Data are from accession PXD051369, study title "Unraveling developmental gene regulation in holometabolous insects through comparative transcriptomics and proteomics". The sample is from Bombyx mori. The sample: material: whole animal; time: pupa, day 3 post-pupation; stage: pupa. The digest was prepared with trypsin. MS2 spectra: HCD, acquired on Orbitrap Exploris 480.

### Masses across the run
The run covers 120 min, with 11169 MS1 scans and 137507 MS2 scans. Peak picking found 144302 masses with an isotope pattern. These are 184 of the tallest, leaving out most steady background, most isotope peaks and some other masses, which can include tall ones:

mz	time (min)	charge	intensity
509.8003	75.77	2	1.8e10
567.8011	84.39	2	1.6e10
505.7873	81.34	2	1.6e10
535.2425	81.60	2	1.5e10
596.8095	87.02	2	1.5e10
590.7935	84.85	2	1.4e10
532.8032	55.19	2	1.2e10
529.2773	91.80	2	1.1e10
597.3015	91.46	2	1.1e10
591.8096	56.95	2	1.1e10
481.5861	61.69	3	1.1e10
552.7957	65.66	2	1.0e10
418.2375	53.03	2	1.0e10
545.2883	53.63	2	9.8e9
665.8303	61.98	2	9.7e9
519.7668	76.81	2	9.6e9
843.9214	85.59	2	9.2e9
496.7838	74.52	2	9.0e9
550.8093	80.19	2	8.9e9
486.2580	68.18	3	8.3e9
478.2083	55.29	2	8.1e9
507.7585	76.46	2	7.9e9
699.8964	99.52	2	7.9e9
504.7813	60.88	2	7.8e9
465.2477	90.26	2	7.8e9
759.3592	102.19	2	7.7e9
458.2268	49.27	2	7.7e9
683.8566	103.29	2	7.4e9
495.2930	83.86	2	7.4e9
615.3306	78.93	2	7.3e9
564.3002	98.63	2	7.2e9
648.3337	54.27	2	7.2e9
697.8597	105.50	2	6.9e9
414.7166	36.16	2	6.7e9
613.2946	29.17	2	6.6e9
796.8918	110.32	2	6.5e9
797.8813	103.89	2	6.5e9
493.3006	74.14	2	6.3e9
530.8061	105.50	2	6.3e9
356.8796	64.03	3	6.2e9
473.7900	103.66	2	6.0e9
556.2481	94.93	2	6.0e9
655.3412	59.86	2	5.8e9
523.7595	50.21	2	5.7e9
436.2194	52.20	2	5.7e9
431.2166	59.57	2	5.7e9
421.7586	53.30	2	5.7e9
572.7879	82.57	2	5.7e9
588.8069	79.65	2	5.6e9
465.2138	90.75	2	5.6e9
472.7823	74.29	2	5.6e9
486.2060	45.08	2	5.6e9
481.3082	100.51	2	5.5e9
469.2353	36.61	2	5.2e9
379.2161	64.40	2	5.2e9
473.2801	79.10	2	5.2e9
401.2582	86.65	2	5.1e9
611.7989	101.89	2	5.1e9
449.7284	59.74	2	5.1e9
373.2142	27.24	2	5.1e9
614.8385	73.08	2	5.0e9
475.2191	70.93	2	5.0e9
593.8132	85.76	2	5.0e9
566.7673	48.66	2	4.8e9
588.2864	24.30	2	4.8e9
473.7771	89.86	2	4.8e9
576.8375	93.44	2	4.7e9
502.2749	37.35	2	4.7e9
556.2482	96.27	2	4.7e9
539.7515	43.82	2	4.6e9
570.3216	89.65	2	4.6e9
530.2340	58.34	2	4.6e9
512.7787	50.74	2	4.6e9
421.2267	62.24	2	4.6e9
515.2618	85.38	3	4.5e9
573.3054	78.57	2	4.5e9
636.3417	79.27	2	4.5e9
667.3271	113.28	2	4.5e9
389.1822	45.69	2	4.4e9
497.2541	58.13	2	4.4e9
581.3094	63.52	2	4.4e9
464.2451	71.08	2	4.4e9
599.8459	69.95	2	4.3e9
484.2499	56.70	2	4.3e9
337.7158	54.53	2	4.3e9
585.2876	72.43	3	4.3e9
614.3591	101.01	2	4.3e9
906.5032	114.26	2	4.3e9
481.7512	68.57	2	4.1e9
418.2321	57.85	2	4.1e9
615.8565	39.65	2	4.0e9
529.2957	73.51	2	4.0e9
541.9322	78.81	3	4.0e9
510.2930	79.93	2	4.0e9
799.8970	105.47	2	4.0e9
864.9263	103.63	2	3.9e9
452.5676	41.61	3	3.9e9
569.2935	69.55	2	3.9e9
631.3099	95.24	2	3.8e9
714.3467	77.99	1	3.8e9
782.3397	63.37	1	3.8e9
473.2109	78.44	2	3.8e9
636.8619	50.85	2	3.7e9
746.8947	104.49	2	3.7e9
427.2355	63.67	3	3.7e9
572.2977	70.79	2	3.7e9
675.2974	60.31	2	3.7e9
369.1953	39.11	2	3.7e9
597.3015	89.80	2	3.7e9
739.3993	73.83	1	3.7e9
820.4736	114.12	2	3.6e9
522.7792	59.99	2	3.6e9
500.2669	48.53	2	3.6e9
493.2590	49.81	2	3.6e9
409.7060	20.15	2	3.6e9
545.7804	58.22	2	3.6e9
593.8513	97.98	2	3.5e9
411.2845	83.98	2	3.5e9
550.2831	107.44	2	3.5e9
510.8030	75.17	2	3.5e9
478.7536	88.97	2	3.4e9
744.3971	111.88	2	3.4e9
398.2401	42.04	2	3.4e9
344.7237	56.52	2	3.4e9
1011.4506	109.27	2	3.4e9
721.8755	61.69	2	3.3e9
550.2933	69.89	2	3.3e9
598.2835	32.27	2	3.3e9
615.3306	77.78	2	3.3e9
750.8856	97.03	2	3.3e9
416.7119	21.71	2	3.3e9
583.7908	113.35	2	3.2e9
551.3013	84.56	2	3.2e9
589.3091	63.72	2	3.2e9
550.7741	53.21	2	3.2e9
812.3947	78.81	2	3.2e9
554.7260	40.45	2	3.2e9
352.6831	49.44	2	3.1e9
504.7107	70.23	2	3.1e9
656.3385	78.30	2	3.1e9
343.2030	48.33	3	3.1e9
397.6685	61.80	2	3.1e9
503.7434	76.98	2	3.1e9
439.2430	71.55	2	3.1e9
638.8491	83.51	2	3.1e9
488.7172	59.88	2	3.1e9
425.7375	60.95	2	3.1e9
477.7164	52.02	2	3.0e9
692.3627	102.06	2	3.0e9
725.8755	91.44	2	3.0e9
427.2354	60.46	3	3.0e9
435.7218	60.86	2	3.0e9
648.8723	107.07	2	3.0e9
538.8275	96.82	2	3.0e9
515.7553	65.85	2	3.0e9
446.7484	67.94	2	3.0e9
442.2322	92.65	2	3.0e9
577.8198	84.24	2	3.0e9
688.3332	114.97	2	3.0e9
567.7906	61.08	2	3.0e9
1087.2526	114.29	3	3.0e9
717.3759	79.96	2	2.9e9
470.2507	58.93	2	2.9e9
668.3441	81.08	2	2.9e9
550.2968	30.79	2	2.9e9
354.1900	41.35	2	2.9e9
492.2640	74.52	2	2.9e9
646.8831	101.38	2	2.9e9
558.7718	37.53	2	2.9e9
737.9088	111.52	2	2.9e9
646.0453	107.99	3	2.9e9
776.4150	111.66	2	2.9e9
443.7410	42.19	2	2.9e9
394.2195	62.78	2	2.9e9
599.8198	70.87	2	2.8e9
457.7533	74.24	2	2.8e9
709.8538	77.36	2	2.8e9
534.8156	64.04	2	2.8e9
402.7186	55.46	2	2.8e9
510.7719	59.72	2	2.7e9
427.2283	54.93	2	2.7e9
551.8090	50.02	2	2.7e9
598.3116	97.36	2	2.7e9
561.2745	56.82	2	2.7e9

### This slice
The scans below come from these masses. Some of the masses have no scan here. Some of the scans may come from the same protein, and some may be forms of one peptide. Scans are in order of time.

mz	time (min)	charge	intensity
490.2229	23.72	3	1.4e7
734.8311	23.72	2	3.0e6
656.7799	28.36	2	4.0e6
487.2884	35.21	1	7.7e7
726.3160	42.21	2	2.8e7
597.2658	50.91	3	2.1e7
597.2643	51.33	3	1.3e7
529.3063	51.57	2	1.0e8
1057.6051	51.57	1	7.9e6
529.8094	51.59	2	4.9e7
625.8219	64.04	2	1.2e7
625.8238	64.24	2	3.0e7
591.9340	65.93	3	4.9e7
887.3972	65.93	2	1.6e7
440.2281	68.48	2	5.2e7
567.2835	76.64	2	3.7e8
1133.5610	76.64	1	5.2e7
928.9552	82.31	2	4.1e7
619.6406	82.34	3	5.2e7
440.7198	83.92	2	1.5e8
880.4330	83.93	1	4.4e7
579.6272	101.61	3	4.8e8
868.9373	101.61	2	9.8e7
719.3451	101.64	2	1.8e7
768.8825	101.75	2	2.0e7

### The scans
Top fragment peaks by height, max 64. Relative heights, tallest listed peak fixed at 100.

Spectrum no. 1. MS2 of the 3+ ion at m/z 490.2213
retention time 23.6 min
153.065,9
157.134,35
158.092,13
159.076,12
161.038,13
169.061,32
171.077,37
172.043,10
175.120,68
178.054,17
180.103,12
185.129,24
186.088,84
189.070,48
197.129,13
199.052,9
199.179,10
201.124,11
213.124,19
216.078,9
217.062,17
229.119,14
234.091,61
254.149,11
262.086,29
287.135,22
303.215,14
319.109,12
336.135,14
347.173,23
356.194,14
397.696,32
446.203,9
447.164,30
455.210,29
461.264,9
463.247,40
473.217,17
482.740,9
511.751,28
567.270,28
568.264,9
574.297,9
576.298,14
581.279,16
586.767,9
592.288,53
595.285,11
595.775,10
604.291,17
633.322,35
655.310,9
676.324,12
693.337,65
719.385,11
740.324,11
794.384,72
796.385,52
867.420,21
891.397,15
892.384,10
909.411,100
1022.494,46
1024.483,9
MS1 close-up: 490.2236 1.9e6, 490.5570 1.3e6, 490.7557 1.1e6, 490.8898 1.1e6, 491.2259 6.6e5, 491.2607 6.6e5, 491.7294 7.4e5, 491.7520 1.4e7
Match: C[+57.0215]TGQIDTTEC[+57.0215]KR [99%]
From: Beta-1,3-glucan recognition protein 3 (bGRP3, B5BSX8)
Fragment matches:
175.12 y1
303.22 y2
463.25 y3
592.29 y4
693.34 y5
347.17 y5++
794.38 y6
397.70 y6++
909.41 y7
455.21 y7++
1022.49 y8
511.75 y8++
604.29 y10++
262.09 b2
319.11 b3
447.16 b4
158.09 y1-NH3
891.40 y7-H2O
892.38 y7-NH3
446.20 y7-H2O++
567.27 y9-NH3++
595.29 y10-H2O++
595.78 y10-NH3++
234.09 a2
159.08 TG internal
186.09 GQ internal
201.12 ID-CO internal
229.12 ID internal
287.14 TGQ internal

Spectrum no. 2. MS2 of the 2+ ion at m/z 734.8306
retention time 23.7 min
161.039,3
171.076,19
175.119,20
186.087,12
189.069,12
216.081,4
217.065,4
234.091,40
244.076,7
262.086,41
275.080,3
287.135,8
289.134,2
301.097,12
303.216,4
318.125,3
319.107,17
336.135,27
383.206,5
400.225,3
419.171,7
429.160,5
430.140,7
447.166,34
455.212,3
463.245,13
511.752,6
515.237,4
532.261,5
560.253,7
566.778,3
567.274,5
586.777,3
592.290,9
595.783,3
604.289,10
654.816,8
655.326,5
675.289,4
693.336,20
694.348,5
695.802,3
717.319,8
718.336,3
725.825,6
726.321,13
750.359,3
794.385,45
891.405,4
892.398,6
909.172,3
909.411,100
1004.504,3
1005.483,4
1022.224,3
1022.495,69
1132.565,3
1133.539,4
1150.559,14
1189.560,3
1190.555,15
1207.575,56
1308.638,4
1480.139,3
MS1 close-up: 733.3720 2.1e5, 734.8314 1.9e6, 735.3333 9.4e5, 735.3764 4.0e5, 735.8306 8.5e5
The same neutral mass as scan 1, in a different charge state and at about the same time. The peaks in common include that scan's y4, y5, y6, y7, y7++, y8, y8++ and y10++.
Match: C[+57.0215]TGQIDTTEC[+57.0215]KR [99%]
From: Beta-1,3-glucan recognition protein 3 (bGRP3, B5BSX8)
Fragment matches:
175.12 y1
303.22 y2
463.25 y3
592.29 y4
693.34 y5
794.39 y6
909.41 y7
455.21 y7++
1022.50 y8
511.75 y8++
1150.56 y9
1207.58 y10
604.29 y10++
1308.64 y11
654.82 y11++
262.09 b2
319.11 b3
447.17 b4
560.25 b5
891.41 y7-H2O
1133.54 y9-NH3
566.78 y9-H2O++
567.27 y9-NH3++
1189.56 y10-H2O
1190.56 y10-NH3
595.78 y10-NH3++
244.08 b2-H2O
301.10 b3-H2O
429.16 b4-H2O
430.14 b4-NH3
234.09 a2
419.17 a4
725.83 parent-H2O++
726.32 parent-NH3++
186.09 GQ internal
287.14 TGQ internal
289.13 C[+57.0215]K internal

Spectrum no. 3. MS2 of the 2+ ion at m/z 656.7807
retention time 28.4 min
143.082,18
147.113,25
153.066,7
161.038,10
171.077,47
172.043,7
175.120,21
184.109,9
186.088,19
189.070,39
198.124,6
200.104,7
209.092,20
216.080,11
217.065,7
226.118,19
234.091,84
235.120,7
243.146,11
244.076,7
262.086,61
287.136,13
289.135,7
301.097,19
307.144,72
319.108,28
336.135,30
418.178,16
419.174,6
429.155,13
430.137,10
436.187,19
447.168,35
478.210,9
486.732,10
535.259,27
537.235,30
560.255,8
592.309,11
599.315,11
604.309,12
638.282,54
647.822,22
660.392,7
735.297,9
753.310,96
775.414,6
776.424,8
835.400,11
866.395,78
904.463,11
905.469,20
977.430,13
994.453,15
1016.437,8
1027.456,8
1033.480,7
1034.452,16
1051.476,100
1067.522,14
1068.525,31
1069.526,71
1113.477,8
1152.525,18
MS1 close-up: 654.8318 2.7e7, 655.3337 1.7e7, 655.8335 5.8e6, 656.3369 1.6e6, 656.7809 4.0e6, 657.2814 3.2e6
Compared with scan 1, this peptide measures about 156.10 Da lighter. Recurring here: that scan's b2, b3 and b4. Moved by the same mass: scan 1's y3 to 307.14 (y2 here), y4 to 436.19 (y3 here), y5 to 537.24 (y4 here), y6 to 638.28 (y5 here), y7 to 753.31 (y6 here).
Match: C[+57.0215]TGQIDTTEC[+57.0215]K [99%]
From: Beta-1,3-glucan recognition protein 3 (bGRP3, B5BSX8)
Fragment matches:
147.11 y1
307.14 y2
436.19 y3
537.24 y4
638.28 y5
753.31 y6
866.40 y7
994.45 y8
1051.48 y9
1152.53 y10
262.09 b2
319.11 b3
447.17 b4
560.26 b5
289.14 y2-H2O
418.18 y3-H2O
735.30 y6-H2O
977.43 y8-NH3
1034.45 y9-NH3
244.08 b2-H2O
301.10 b3-H2O
429.16 b4-H2O
430.14 b4-NH3
234.09 a2
419.17 a4
186.09 GQ internal
287.14 TGQ internal

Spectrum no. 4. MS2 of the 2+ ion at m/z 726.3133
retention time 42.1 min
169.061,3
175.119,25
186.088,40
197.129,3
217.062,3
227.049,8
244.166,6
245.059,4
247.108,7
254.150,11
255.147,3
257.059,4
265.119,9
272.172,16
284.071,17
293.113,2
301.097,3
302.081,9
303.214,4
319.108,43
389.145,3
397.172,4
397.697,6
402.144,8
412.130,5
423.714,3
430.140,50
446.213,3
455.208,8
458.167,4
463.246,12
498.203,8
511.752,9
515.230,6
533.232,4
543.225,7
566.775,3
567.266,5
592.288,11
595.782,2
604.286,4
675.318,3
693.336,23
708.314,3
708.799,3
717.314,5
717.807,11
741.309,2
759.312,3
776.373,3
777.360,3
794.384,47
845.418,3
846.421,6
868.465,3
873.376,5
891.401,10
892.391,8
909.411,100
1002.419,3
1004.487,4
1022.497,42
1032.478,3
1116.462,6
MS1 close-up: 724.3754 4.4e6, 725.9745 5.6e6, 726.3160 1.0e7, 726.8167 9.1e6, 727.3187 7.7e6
Match: no confident match

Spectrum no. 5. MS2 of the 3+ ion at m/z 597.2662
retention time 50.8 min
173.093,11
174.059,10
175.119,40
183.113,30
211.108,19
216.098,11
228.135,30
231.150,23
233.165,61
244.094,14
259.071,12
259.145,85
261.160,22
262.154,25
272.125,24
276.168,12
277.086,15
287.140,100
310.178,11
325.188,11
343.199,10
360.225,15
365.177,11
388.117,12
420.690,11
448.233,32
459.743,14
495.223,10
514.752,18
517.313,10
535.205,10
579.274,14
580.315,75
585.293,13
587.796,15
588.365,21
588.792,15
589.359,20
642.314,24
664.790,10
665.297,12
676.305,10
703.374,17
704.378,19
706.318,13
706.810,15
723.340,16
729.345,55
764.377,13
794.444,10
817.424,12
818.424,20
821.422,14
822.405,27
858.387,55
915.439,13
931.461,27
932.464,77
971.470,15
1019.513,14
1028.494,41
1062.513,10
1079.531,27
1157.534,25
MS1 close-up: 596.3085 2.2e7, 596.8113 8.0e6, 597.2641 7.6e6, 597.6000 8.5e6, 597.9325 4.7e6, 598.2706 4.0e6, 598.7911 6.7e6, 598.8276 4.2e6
Match: LNEEM[+15.9949]EGLESGHWSR [99%]
From: Beta-1,3-glucan recognition protein 3 (bGRP3, B5BSX8)
Fragment matches:
175.12 y1
262.15 y2
448.23 y3
585.29 y4
642.31 y5
729.35 y6
365.18 y6++
858.39 y7
971.47 y8
1028.49 y9
514.75 y9++
1157.53 y10
579.27 y10++
228.14 b2
420.69 y7-H2O++
211.11 b2-NH3
Probable co-eluting peptide: IFNNDAQITR, 2+, precursor 596.31. Ions: b2 261.16, y2 276.17, y4 517.31, y6 703.37, y7 817.42, y8 931.46

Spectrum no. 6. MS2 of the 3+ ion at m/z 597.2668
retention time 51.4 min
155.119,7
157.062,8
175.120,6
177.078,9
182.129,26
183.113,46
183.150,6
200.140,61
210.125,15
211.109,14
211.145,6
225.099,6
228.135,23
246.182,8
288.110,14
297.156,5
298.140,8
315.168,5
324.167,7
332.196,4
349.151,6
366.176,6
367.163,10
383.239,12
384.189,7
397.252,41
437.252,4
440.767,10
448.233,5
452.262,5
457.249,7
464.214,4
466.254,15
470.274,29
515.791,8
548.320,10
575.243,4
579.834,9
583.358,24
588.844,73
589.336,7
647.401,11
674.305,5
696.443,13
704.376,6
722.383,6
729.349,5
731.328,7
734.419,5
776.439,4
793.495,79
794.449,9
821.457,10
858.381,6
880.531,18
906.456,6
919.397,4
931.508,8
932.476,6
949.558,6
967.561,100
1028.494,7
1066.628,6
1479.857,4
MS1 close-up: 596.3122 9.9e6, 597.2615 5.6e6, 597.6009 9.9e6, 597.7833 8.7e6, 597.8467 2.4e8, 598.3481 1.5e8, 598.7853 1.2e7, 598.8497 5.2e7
The same precursor as scan 5. The peaks in common include scan 5's b2, y1, y3, y6, y7 and y9.
Match: LNEEM[+15.9949]EGLESGHWSR [90%]
From: Beta-1,3-glucan recognition protein 3 (bGRP3, B5BSX8)
Fragment matches:
175.12 y1
448.23 y3
729.35 y6
858.38 y7
1028.49 y9
228.14 b2
210.13 b2-H2O
211.11 b2-NH3
200.14 a2
Probable co-eluting peptide: QVSSPLLSHVK, 2+, precursor 597.85. Ions: y2 246.18, b3 315.17, y3 383.24, y4 470.27, y5 583.36, y6 696.44, y7 793.50, y8 880.53, y9 967.56, y10 1066.63

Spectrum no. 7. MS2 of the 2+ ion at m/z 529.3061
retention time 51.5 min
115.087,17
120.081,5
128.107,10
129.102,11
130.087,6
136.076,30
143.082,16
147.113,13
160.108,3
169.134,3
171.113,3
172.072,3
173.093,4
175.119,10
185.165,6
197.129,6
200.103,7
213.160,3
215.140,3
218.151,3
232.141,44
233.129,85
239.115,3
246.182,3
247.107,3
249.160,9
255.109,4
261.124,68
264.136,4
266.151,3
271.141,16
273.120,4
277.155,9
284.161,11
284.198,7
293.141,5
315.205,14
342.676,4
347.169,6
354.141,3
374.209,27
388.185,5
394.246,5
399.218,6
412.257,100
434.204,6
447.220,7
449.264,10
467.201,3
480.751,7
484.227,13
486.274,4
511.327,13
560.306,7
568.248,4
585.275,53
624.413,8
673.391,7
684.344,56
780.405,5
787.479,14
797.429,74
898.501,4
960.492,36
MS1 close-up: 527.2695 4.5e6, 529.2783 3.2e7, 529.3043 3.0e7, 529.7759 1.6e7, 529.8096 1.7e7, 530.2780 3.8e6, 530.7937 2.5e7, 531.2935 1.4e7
Match: AAQYIVPPAK [99%]
From: Beta-1,3-glucan recognition protein 3 (bGRP3, B5BSX8)
Fragment matches:
147.11 y1
218.15 y2
315.21 y3
412.26 y4
511.33 y5
624.41 y6
787.48 y7
143.08 b2
271.14 b3
434.20 b4
129.10 y1-H2O
130.09 y1-NH3
394.25 y4-H2O
898.50 y8-NH3
115.09 a2
266.15 PPA internal
136.08 Y immonium

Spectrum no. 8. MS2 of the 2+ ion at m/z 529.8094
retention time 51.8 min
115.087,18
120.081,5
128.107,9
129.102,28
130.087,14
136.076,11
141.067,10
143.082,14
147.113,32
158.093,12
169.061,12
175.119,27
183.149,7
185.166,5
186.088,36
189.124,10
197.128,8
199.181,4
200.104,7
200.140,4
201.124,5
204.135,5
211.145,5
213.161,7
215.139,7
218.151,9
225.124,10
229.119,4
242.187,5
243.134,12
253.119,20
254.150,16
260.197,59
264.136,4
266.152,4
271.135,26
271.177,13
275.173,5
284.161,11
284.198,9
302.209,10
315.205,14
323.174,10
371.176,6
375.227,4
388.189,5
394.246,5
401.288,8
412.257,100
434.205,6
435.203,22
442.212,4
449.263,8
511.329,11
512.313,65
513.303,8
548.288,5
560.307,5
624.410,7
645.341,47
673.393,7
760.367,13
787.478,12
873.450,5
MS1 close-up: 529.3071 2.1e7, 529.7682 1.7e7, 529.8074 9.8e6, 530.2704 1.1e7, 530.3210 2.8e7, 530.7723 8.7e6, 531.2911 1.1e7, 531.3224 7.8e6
Match: AAQYIVPPAK picked at isotope +1 [99%]
From: Beta-1,3-glucan recognition protein 3 (bGRP3, B5BSX8)
Fragment matches:
147.11 y1
218.15 y2
315.21 y3
412.26 y4
511.33 y5
624.41 y6
787.48 y7
394.25 y7++
143.08 b2
434.21 b4
129.10 y1-H2O
130.09 y1-NH3
200.14 y2-H2O
201.12 y2-NH3
115.09 a2
266.15 PPA internal
136.08 Y immonium

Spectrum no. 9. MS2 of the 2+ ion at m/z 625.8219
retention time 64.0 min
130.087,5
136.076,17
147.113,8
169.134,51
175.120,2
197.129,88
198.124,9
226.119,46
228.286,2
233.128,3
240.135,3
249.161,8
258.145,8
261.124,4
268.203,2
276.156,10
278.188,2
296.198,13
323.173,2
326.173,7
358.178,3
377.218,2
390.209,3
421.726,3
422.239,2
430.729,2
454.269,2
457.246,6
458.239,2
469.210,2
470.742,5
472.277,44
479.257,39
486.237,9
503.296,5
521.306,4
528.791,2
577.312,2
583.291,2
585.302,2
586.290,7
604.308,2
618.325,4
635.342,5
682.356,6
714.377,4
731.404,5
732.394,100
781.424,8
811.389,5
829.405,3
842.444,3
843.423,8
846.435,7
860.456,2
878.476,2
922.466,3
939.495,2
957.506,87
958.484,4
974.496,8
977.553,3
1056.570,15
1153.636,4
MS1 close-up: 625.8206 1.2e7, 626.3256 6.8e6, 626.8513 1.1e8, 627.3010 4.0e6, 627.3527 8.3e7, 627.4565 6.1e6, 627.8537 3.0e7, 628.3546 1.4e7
Match: IYQDLDLTNR [90%]
From: Beta-1,3-glucan recognition protein 3 (bGRP3, B5BSX8)
Fragment matches:
175.12 y1
390.21 y3
503.30 y4
618.33 y5
731.40 y6
846.44 y7
974.50 y8
714.38 y6-NH3
829.41 y7-NH3
843.42 b7-H2O
249.16 a2
377.22 a3
136.08 Y immonium

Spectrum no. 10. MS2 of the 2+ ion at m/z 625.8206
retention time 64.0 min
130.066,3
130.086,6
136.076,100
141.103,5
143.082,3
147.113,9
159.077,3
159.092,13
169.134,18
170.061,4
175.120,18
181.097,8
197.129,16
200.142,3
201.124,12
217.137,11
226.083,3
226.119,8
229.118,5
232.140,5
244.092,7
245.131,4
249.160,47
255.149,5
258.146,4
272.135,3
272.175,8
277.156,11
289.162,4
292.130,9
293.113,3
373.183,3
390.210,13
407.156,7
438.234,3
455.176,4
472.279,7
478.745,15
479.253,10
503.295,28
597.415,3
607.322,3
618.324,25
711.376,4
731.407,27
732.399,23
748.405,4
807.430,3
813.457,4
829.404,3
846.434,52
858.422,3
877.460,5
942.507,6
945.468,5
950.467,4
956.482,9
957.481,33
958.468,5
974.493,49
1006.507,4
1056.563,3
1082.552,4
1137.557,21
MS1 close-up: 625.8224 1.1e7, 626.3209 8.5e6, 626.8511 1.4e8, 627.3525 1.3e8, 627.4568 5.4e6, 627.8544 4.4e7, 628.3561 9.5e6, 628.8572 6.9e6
Same precursor as scan 9 and at about the same time. Recurring here: scan 9's y1, y3, y4, y5, y6, y7 and y8.
Match: IYQDLDLTNR [99%]
From: Beta-1,3-glucan recognition protein 3 (bGRP3, B5BSX8)
Fragment matches:
175.12 y1
289.16 y2
390.21 y3
503.30 y4
618.32 y5
731.41 y6
846.43 y7
974.49 y8
1137.56 y9
277.16 b2
272.14 y2-NH3
373.18 y3-NH3
829.40 y7-NH3
956.48 y8-H2O
478.75 y8-H2O++
945.47 b8-NH3
249.16 a2
201.12 DL-CO internal
229.12 DL internal
244.09 QD internal
292.13 YQ internal
407.16 YQD internal
136.08 Y immonium

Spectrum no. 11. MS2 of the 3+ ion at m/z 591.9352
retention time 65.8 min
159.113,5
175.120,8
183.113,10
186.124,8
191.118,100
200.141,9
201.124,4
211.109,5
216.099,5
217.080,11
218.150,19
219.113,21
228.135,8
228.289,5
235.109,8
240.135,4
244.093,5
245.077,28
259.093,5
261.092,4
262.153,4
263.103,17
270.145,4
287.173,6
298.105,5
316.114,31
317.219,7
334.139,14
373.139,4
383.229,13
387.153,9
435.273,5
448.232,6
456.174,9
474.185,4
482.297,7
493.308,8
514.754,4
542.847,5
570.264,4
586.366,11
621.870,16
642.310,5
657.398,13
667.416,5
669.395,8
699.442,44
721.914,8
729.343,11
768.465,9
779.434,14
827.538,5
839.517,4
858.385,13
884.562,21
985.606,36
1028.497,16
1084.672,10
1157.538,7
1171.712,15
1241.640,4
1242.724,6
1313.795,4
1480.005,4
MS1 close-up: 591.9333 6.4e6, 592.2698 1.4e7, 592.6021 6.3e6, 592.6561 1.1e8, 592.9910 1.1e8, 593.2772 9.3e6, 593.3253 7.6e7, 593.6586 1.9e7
Against scan 5, this peptide measures about 15.99 Da lighter. Recurring here: that scan's y2, y3, y5, y6, y7, y9, y9++ and y10.
Match: LNEEMEGLESGHWSR [90%]
From: Beta-1,3-glucan recognition protein 3 (bGRP3, B5BSX8)
Fragment matches:
175.12 y1
262.15 y2
448.23 y3
642.31 y5
729.34 y6
858.39 y7
1028.50 y9
514.75 y9++
1157.54 y10
228.14 b2
570.26 y10-H2O++
211.11 b2-NH3
200.14 a2
Probable co-eluting peptide: AFDEAASVTGKPTALVAK, 3+, precursor 592.66. Ions: y2 218.15, b2 219.11, y3 317.22, b3 334.14, y7 699.44, y8 827.54, y9 884.56, y10 985.61, y11 1084.67, y12 1171.71

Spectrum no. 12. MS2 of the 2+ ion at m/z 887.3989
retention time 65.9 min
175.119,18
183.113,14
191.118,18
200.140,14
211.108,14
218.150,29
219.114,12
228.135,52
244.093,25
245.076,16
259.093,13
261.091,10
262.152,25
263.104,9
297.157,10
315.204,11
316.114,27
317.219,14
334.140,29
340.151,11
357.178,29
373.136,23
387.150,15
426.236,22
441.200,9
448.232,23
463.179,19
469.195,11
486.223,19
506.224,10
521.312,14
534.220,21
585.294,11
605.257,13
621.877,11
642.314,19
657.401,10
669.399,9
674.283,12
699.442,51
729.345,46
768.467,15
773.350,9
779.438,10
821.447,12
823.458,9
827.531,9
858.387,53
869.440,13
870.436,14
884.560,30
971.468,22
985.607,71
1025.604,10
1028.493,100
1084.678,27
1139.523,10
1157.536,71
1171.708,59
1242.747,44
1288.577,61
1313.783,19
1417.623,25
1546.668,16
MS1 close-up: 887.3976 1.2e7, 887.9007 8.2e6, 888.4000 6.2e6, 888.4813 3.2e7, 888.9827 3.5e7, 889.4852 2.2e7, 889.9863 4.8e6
The same neutral mass as scan 11, at another charge and at about the same time. Recurring here: scan 11's y1, y2, y3, y5, y6, y7, y9 and y10.
Match: LNEEMEGLESGHWSR [99%]
From: Beta-1,3-glucan recognition protein 3 (bGRP3, B5BSX8)
Fragment matches:
175.12 y1
262.15 y2
448.23 y3
585.29 y4
642.31 y5
729.35 y6
858.39 y7
971.47 y8
1028.49 y9
1157.54 y10
1288.58 y11
1417.62 y12
1546.67 y13
228.14 b2
357.18 b3
486.22 b4
1139.52 y10-H2O
211.11 b2-NH3
340.15 b3-NH3
469.20 b4-NH3
200.14 a2
244.09 NE internal
259.09 EE internal
261.09 EM internal
373.14 NEE internal

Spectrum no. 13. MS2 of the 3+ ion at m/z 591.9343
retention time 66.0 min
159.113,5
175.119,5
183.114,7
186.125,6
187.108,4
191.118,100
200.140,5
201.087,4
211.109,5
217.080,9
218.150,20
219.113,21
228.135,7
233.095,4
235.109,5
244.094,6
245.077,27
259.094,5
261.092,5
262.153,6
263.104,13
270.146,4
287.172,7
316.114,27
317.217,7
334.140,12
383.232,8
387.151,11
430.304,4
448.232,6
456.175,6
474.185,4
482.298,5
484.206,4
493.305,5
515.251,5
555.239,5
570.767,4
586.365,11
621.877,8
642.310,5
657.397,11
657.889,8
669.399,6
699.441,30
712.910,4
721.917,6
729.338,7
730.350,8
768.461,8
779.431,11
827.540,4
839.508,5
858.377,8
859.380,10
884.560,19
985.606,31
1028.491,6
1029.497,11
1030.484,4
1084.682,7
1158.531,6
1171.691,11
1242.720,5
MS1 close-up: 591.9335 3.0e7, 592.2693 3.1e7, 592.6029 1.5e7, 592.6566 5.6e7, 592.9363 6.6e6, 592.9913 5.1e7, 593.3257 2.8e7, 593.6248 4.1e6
The same neutral mass as scan 12, at another charge and at about the same time. The peaks in common include that scan's b2, y1, y2, y3, y5, y6, y7 and y9.
Match: LNEEMEGLESGHWSR [90%]
From: Beta-1,3-glucan recognition protein 3 (bGRP3, B5BSX8)
Fragment matches:
175.12 y1
262.15 y2
448.23 y3
642.31 y5
729.34 y6
858.38 y7
1028.49 y9
228.14 b2
570.77 y10-NH3++
211.11 b2-NH3
200.14 a2
Probable co-eluting peptide: AFDEAASVTGKPTALVAK, 3+, precursor 592.66. Ions: y2 218.15, b2 219.11, y3 317.22, b3 334.14, y4 430.30, y7 699.44, y8 827.54, y9 884.56, y10 985.61

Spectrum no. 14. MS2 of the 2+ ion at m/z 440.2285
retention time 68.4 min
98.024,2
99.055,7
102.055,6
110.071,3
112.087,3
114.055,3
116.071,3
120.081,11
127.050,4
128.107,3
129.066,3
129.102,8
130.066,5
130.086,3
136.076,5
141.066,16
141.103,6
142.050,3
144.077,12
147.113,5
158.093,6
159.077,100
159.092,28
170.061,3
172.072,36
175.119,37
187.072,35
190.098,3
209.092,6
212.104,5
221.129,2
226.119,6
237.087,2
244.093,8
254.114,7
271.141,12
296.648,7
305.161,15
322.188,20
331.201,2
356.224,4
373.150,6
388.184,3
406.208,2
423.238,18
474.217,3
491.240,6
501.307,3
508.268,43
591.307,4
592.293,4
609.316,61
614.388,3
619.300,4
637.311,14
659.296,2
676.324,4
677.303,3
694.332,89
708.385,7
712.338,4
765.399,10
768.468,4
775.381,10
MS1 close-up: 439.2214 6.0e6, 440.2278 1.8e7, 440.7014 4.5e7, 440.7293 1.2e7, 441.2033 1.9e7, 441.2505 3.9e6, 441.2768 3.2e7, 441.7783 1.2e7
Match: NGVWTFR [99%]
From: Beta-1,3-glucan recognition protein 3 (bGRP3, B5BSX8)
Fragment matches:
175.12 y1
322.19 y2
423.24 y3
609.32 y4
305.16 y4++
708.39 y5
765.40 y6
172.07 b2
271.14 b3
158.09 y1-NH3
406.21 y3-NH3
591.31 y4-H2O
592.29 y4-NH3
296.65 y4-NH3++
254.11 b3-NH3
144.08 a2
112.09 R-NH3 immonium
120.08 F immonium
159.09 W immonium
Probable co-eluting peptide: DAGEWFR, 2+, precursor 440.70. Ions: b2 187.07, b3 244.09, y3 508.27, y4 637.31, y5 694.33

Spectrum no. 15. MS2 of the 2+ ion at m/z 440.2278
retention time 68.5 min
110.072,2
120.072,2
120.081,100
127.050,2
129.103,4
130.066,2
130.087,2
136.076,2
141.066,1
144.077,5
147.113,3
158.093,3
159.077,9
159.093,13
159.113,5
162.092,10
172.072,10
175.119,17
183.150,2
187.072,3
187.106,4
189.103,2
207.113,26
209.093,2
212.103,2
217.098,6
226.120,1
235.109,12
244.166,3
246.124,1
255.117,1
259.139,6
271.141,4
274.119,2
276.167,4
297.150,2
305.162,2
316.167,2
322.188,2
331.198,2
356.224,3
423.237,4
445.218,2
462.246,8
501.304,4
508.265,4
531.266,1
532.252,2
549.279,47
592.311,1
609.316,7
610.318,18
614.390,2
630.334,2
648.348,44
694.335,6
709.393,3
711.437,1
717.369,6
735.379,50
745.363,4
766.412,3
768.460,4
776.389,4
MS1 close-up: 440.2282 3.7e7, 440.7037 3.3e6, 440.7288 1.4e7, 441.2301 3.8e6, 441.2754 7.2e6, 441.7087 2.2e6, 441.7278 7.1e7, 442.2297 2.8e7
Same precursor as scan 14 and at about the same time. The peaks in common include scan 14's b2, b3, y1, y2, y3, y4 and y4++.
Match: NGVWTFR [95%]
From: Beta-1,3-glucan recognition protein 3 (bGRP3, B5BSX8)
Fragment matches:
175.12 y1
322.19 y2
423.24 y3
609.32 y4
305.16 y4++
172.07 b2
271.14 b3
158.09 y1-NH3
144.08 a2
120.08 F immonium
159.09 W immonium

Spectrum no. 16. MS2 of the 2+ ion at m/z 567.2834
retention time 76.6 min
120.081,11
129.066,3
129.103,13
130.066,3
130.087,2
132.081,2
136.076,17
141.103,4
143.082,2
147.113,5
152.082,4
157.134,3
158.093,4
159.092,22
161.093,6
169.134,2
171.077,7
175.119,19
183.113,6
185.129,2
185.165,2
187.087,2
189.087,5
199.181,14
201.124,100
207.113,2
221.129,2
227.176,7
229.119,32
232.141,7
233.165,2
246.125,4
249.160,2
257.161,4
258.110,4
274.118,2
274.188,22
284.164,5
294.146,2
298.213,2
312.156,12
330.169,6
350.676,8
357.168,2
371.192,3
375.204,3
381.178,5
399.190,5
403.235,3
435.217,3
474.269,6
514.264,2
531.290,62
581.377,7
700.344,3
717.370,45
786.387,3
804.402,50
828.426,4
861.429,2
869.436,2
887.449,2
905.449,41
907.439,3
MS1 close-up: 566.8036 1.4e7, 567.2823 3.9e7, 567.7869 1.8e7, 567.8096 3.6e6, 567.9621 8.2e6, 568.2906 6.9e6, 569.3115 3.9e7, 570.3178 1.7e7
Match: DLTSWGAEVR [99%]
From: Beta-1,3-glucan recognition protein 3 (bGRP3, B5BSX8)
Fragment matches:
175.12 y1
274.19 y2
403.24 y3
474.27 y4
531.29 y5
717.37 y6
804.40 y7
905.45 y8
229.12 b2
330.17 b3
158.09 y1-NH3
257.16 y2-NH3
514.26 y5-NH3
700.34 y6-NH3
350.68 y6-NH3++
786.39 y7-H2O
312.16 b3-H2O
399.19 b4-H2O
201.12 a2
129.07 GA internal
161.09 TS-CO internal
171.08 TS-H2O internal
189.09 TS internal
246.13 SW-CO internal
258.11 GAE internal
274.12 SW internal
159.09 W immonium

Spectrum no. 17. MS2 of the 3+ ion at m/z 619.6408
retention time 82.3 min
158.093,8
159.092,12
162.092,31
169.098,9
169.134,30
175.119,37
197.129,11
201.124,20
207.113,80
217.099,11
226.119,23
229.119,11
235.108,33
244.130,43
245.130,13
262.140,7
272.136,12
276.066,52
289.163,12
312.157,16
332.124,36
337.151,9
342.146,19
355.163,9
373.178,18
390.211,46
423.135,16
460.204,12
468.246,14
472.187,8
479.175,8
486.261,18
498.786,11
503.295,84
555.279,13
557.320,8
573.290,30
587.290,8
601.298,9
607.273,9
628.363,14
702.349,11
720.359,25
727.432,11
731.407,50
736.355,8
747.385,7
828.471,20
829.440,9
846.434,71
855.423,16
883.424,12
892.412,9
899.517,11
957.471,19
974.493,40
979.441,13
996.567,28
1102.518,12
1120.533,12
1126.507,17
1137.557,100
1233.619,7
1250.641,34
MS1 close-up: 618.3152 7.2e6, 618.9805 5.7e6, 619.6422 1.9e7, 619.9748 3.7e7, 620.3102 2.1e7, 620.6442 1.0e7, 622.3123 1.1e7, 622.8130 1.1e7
Relative to scan 9, the neutral mass is about 606.27 Da heavier. The peaks in common include scan 9's y1, y3, y4, y6, y7 and y8.
Match: FSEDKIYQDLDLTNR [99%]
From: Beta-1,3-glucan recognition protein 3 (bGRP3, B5BSX8)
Fragment matches:
175.12 y1
289.16 y2
390.21 y3
503.30 y4
731.41 y6
846.43 y7
974.49 y8
1137.56 y9
1250.64 y10
747.39 y12++
855.42 y14++
235.11 b2
479.18 b4
607.27 b5
720.36 b6
883.42 b7
1126.51 b9
158.09 y1-NH3
272.14 y2-NH3
601.30 y5-NH3
957.47 y8-NH3
1120.53 y9-NH3
1233.62 y10-NH3
217.10 b2-H2O
702.35 b6-H2O
207.11 a2
201.12 DL-CO internal
229.12 DL internal
244.13 DK internal
460.20 SEDK internal
486.26 EDKI internal

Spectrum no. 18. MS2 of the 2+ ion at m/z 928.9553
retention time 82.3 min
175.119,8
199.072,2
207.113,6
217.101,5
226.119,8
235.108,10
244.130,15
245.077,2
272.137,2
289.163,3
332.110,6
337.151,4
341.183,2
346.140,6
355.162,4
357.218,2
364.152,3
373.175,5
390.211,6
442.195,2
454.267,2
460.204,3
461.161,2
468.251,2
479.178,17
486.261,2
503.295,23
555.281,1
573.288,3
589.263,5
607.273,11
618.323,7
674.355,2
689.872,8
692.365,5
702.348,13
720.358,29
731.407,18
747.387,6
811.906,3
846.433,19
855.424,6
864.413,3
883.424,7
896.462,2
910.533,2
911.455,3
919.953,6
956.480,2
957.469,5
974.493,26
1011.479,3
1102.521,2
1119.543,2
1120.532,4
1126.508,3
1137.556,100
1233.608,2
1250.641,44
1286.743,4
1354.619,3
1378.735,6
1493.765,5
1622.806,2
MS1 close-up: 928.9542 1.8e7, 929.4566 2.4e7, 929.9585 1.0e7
The same neutral mass as scan 17, in a different charge state and at about the same time. Recurring here: that scan's y4, y6, y7, y8, y9, y10, y12++ and y14++.
Match: FSEDKIYQDLDLTNR [99%]
From: Beta-1,3-glucan recognition protein 3 (bGRP3, B5BSX8)
Fragment matches:
175.12 y1
289.16 y2
390.21 y3
503.30 y4
618.32 y5
731.41 y6
846.43 y7
974.49 y8
1137.56 y9
1250.64 y10
1378.74 y11
689.87 y11++
1493.77 y12
747.39 y12++
1622.81 y13
811.91 y13++
855.42 y14++
235.11 b2
364.15 b3
479.18 b4
607.27 b5
720.36 b6
883.42 b7
1011.48 b8
1126.51 b9
1354.62 b11
272.14 y2-NH3
956.48 y8-H2O
957.47 y8-NH3
1119.54 y9-H2O
1120.53 y9-NH3
1233.61 y10-NH3
217.10 b2-H2O
346.14 b3-H2O
589.26 b5-H2O
702.35 b6-H2O
207.11 a2
692.37 a6
919.95 parent-H2O++
244.13 DK internal
245.08 ED internal
332.11 SED internal
355.16 EDK-H2O internal
373.18 EDK internal
460.20 SEDK internal
486.26 EDKI internal

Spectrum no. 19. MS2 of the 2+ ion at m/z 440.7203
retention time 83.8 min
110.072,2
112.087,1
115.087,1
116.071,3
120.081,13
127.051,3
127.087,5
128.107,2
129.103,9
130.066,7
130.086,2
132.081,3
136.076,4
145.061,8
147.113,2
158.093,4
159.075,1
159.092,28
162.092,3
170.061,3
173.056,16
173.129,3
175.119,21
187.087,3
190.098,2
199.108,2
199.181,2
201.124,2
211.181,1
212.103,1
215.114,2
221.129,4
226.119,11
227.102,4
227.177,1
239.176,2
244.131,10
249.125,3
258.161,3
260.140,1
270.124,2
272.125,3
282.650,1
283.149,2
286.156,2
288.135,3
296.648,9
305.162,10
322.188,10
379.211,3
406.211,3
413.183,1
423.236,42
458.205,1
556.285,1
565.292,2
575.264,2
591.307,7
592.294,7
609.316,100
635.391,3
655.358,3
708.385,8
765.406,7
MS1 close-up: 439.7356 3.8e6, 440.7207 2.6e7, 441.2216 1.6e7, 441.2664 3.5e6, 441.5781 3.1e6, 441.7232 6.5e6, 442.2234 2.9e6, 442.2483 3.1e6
Compared with scan 14, the neutral mass is about 0.98 Da heavier. Shared peaks include that scan's y1, y2, y3, y4, y4++, y5 and y6. Shifted by that mass: scan 14's b2 to 173.06, b3 to 272.13.
Match: N[+0.9840]GVWTFR [99%]
From: Beta-1,3-glucan recognition protein 3 (bGRP3, B5BSX8)
Fragment matches:
175.12 y1
322.19 y2
423.24 y3
609.32 y4
305.16 y4++
708.39 y5
765.41 y6
173.06 b2
272.13 b3
458.21 b4
158.09 y1-NH3
406.21 y3-NH3
591.31 y4-H2O
592.29 y4-NH3
296.65 y4-NH3++
145.06 a2
244.13 a3
221.13 TF-CO internal
249.13 TF internal
258.16 VW-CO internal
260.14 WT-CO internal
270.12 WT-H2O internal
286.16 VW internal
288.14 WT internal
112.09 R-NH3 immonium
120.08 F immonium
159.09 W immonium

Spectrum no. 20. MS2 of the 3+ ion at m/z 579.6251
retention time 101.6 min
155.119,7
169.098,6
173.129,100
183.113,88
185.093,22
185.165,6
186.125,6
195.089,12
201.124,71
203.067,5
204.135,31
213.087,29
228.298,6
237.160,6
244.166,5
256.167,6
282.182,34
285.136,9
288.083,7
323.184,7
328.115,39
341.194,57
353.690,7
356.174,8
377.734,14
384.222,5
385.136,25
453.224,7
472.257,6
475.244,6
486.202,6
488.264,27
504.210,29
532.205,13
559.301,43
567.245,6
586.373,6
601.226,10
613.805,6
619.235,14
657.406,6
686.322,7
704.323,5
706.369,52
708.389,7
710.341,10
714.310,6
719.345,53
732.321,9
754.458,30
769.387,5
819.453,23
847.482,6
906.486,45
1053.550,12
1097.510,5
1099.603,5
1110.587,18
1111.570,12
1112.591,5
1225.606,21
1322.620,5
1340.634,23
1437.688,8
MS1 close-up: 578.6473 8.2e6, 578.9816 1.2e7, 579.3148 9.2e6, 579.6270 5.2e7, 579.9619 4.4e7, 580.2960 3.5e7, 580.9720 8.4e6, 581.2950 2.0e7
Match: VTVPDDGFSLFAFHGK [99%]
From: Beta-1,3-glucan recognition protein 3 (bGRP3, B5BSX8)
Fragment matches:
204.14 y2
341.19 y3
488.26 y4
559.30 y5
706.37 y6
353.69 y6++
819.45 y7
906.49 y8
1053.55 y9
1225.61 y11
1340.63 y12
1437.69 y13
719.35 y13++
201.12 b2
186.13 y2-H2O
323.18 y3-H2O
1322.62 y12-H2O
710.34 y13-H2O++
183.11 b2-H2O
282.18 b3-H2O
173.13 a2
185.09 PD-CO internal
195.09 HG internal
213.09 PD internal
285.14 FH internal
288.08 DDG internal
328.12 PDD internal
356.17 AFH internal
385.14 PDDG internal
532.21 PDDGF internal
619.24 PDDGFS internal

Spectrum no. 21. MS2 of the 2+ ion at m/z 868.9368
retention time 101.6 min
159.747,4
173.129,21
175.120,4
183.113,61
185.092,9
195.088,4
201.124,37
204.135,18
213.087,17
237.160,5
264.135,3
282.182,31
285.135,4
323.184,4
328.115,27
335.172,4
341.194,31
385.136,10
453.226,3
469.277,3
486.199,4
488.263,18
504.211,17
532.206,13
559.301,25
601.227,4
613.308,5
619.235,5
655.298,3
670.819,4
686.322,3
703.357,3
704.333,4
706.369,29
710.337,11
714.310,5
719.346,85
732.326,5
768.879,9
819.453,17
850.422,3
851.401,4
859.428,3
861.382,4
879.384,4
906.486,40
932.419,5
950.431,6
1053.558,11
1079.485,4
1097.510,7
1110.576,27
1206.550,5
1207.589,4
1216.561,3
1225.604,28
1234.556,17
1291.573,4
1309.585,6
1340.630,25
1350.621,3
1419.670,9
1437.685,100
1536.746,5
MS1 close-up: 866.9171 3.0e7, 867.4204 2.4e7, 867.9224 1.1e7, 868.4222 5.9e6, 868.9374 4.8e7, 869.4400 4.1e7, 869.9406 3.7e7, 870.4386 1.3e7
The same neutral mass as scan 20, at another charge and at about the same time. Recurring here: scan 20's y6, y7, y8, y9, y11, y12, y13 and y13++.
Match: VTVPDDGFSLFAFHGK [99%]
From: Beta-1,3-glucan recognition protein 3 (bGRP3, B5BSX8)
Fragment matches:
204.14 y2
341.19 y3
488.26 y4
559.30 y5
706.37 y6
819.45 y7
906.49 y8
1053.56 y9
1110.58 y10
1225.60 y11
613.31 y11++
1340.63 y12
670.82 y12++
1437.69 y13
719.35 y13++
1536.75 y14
768.88 y14++
201.12 b2
323.18 y3-H2O
1207.59 y11-H2O
1419.67 y13-H2O
710.34 y13-H2O++
183.11 b2-H2O
282.18 b3-H2O
173.13 a2
185.09 PD-CO internal
195.09 HG internal
213.09 PD internal
285.14 FH internal
328.12 PDD internal
385.14 PDDG internal
532.21 PDDGF internal
619.24 PDDGFS internal

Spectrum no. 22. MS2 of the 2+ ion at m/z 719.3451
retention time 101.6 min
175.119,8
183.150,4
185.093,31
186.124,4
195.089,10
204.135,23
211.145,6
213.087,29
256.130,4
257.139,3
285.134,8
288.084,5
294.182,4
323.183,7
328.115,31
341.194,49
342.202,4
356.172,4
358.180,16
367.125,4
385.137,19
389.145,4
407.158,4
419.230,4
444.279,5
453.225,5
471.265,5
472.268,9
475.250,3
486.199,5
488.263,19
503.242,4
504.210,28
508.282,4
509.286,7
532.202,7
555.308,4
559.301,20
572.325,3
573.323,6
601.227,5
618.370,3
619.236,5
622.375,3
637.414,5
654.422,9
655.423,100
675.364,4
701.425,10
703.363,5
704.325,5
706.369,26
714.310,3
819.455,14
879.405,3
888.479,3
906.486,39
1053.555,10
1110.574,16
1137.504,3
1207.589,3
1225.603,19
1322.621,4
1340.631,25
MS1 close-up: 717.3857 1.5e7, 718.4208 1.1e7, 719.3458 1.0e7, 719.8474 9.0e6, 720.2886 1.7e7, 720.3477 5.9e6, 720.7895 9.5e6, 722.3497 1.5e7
Relative to scan 20, this peptide measures about 299.18 Da lighter. The two peak together, so the shorter may have broken off the longer in the ion source. The peaks in common include that scan's y4, y5, y6, y7, y8, y9, y11 and y12.
Match: PDDGFSLFAFHGK [99%]
From: Beta-1,3-glucan recognition protein 3 (bGRP3, B5BSX8)
Fragment matches:
204.14 y2
341.19 y3
488.26 y4
559.30 y5
706.37 y6
819.46 y7
906.49 y8
1053.56 y9
1110.57 y10
1225.60 y11
1340.63 y12
213.09 b2
328.12 b3
385.14 b4
532.20 b5
619.24 b6
186.12 y2-H2O
323.18 y3-H2O
888.48 y8-H2O
1207.59 y11-H2O
1322.62 y12-H2O
367.13 b4-H2O
601.23 b6-H2O
714.31 b7-H2O
185.09 a2
504.21 a5
195.09 HG internal
257.14 FH-CO internal
285.13 FH internal
288.08 DDG internal
356.17 AFH internal
407.16 DGFS internal
419.23 SLFA internal
503.24 FAFH internal

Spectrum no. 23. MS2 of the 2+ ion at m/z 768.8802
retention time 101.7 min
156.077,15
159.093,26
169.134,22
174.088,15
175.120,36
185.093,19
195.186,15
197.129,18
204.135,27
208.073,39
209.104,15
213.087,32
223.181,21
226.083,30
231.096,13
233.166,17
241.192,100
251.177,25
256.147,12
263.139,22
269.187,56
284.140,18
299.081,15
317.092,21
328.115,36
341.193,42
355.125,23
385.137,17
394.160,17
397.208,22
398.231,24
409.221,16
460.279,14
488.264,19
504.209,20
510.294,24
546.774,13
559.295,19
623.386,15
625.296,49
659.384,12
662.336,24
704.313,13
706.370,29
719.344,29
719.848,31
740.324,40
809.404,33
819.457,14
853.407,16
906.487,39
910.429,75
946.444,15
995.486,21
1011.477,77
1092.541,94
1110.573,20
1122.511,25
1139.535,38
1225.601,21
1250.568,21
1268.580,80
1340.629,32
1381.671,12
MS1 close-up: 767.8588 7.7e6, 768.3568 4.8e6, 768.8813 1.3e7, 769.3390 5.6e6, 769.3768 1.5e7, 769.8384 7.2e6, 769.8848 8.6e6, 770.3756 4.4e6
Against scan 22, this peptide measures about 99.07 Da heavier. Recurring here: that scan's y4, y5, y6, y7, y8, y10, y11 and y12.
Match: VPDDGFSLFAFHGK [99%]
From: Beta-1,3-glucan recognition protein 3 (bGRP3, B5BSX8)
Fragment matches:
204.14 y2
341.19 y3
488.26 y4
559.30 y5
706.37 y6
819.46 y7
906.49 y8
1110.57 y10
1225.60 y11
1340.63 y12
719.34 y13++
197.13 b2
169.13 a2
719.85 y13++ isotope

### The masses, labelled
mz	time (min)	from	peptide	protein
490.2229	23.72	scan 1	C[+57.0215]TGQIDTTEC[+57.0215]KR	bGRP3
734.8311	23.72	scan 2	C[+57.0215]TGQIDTTEC[+57.0215]KR	bGRP3
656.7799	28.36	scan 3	C[+57.0215]TGQIDTTEC[+57.0215]K	bGRP3
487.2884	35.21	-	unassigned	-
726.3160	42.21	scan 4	unassigned	-
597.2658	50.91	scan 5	LNEEM[+15.9949]EGLESGHWSR	bGRP3
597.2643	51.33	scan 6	LNEEM[+15.9949]EGLESGHWSR	bGRP3
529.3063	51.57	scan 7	AAQYIVPPAK	bGRP3
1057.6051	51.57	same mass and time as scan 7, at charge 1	AAQYIVPPAK	bGRP3
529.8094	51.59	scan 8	AAQYIVPPAK picked at isotope +1	bGRP3
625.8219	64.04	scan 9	IYQDLDLTNR	bGRP3
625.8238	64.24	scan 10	IYQDLDLTNR	bGRP3
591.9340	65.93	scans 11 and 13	LNEEMEGLESGHWSR	bGRP3
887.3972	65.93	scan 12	LNEEMEGLESGHWSR	bGRP3
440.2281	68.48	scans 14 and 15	NGVWTFR	bGRP3
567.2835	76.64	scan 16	DLTSWGAEVR	bGRP3
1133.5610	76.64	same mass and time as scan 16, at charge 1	DLTSWGAEVR	bGRP3
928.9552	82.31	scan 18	FSEDKIYQDLDLTNR	bGRP3
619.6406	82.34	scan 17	FSEDKIYQDLDLTNR	bGRP3
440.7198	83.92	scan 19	N[+0.9840]GVWTFR	bGRP3
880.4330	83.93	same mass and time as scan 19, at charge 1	N[+0.9840]GVWTFR	bGRP3
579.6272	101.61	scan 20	VTVPDDGFSLFAFHGK	bGRP3
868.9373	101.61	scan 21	VTVPDDGFSLFAFHGK	bGRP3
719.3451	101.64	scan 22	PDDGFSLFAFHGK	bGRP3
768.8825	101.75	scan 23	VPDDGFSLFAFHGK	bGRP3

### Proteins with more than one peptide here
- Scans 1, 2, 3, 5, 6, 7, 8, 9, 10, 11, 12, 13, 14, 15, 16, 17, 18, 19, 20, 21, 22 and 23: 11 peptides of Beta-1,3-glucan recognition protein 3 (bGRP3, B5BSX8). These scans cover residues 21-30, 41-71, 78-84, 192-201 and 237-263 of its 489 residues.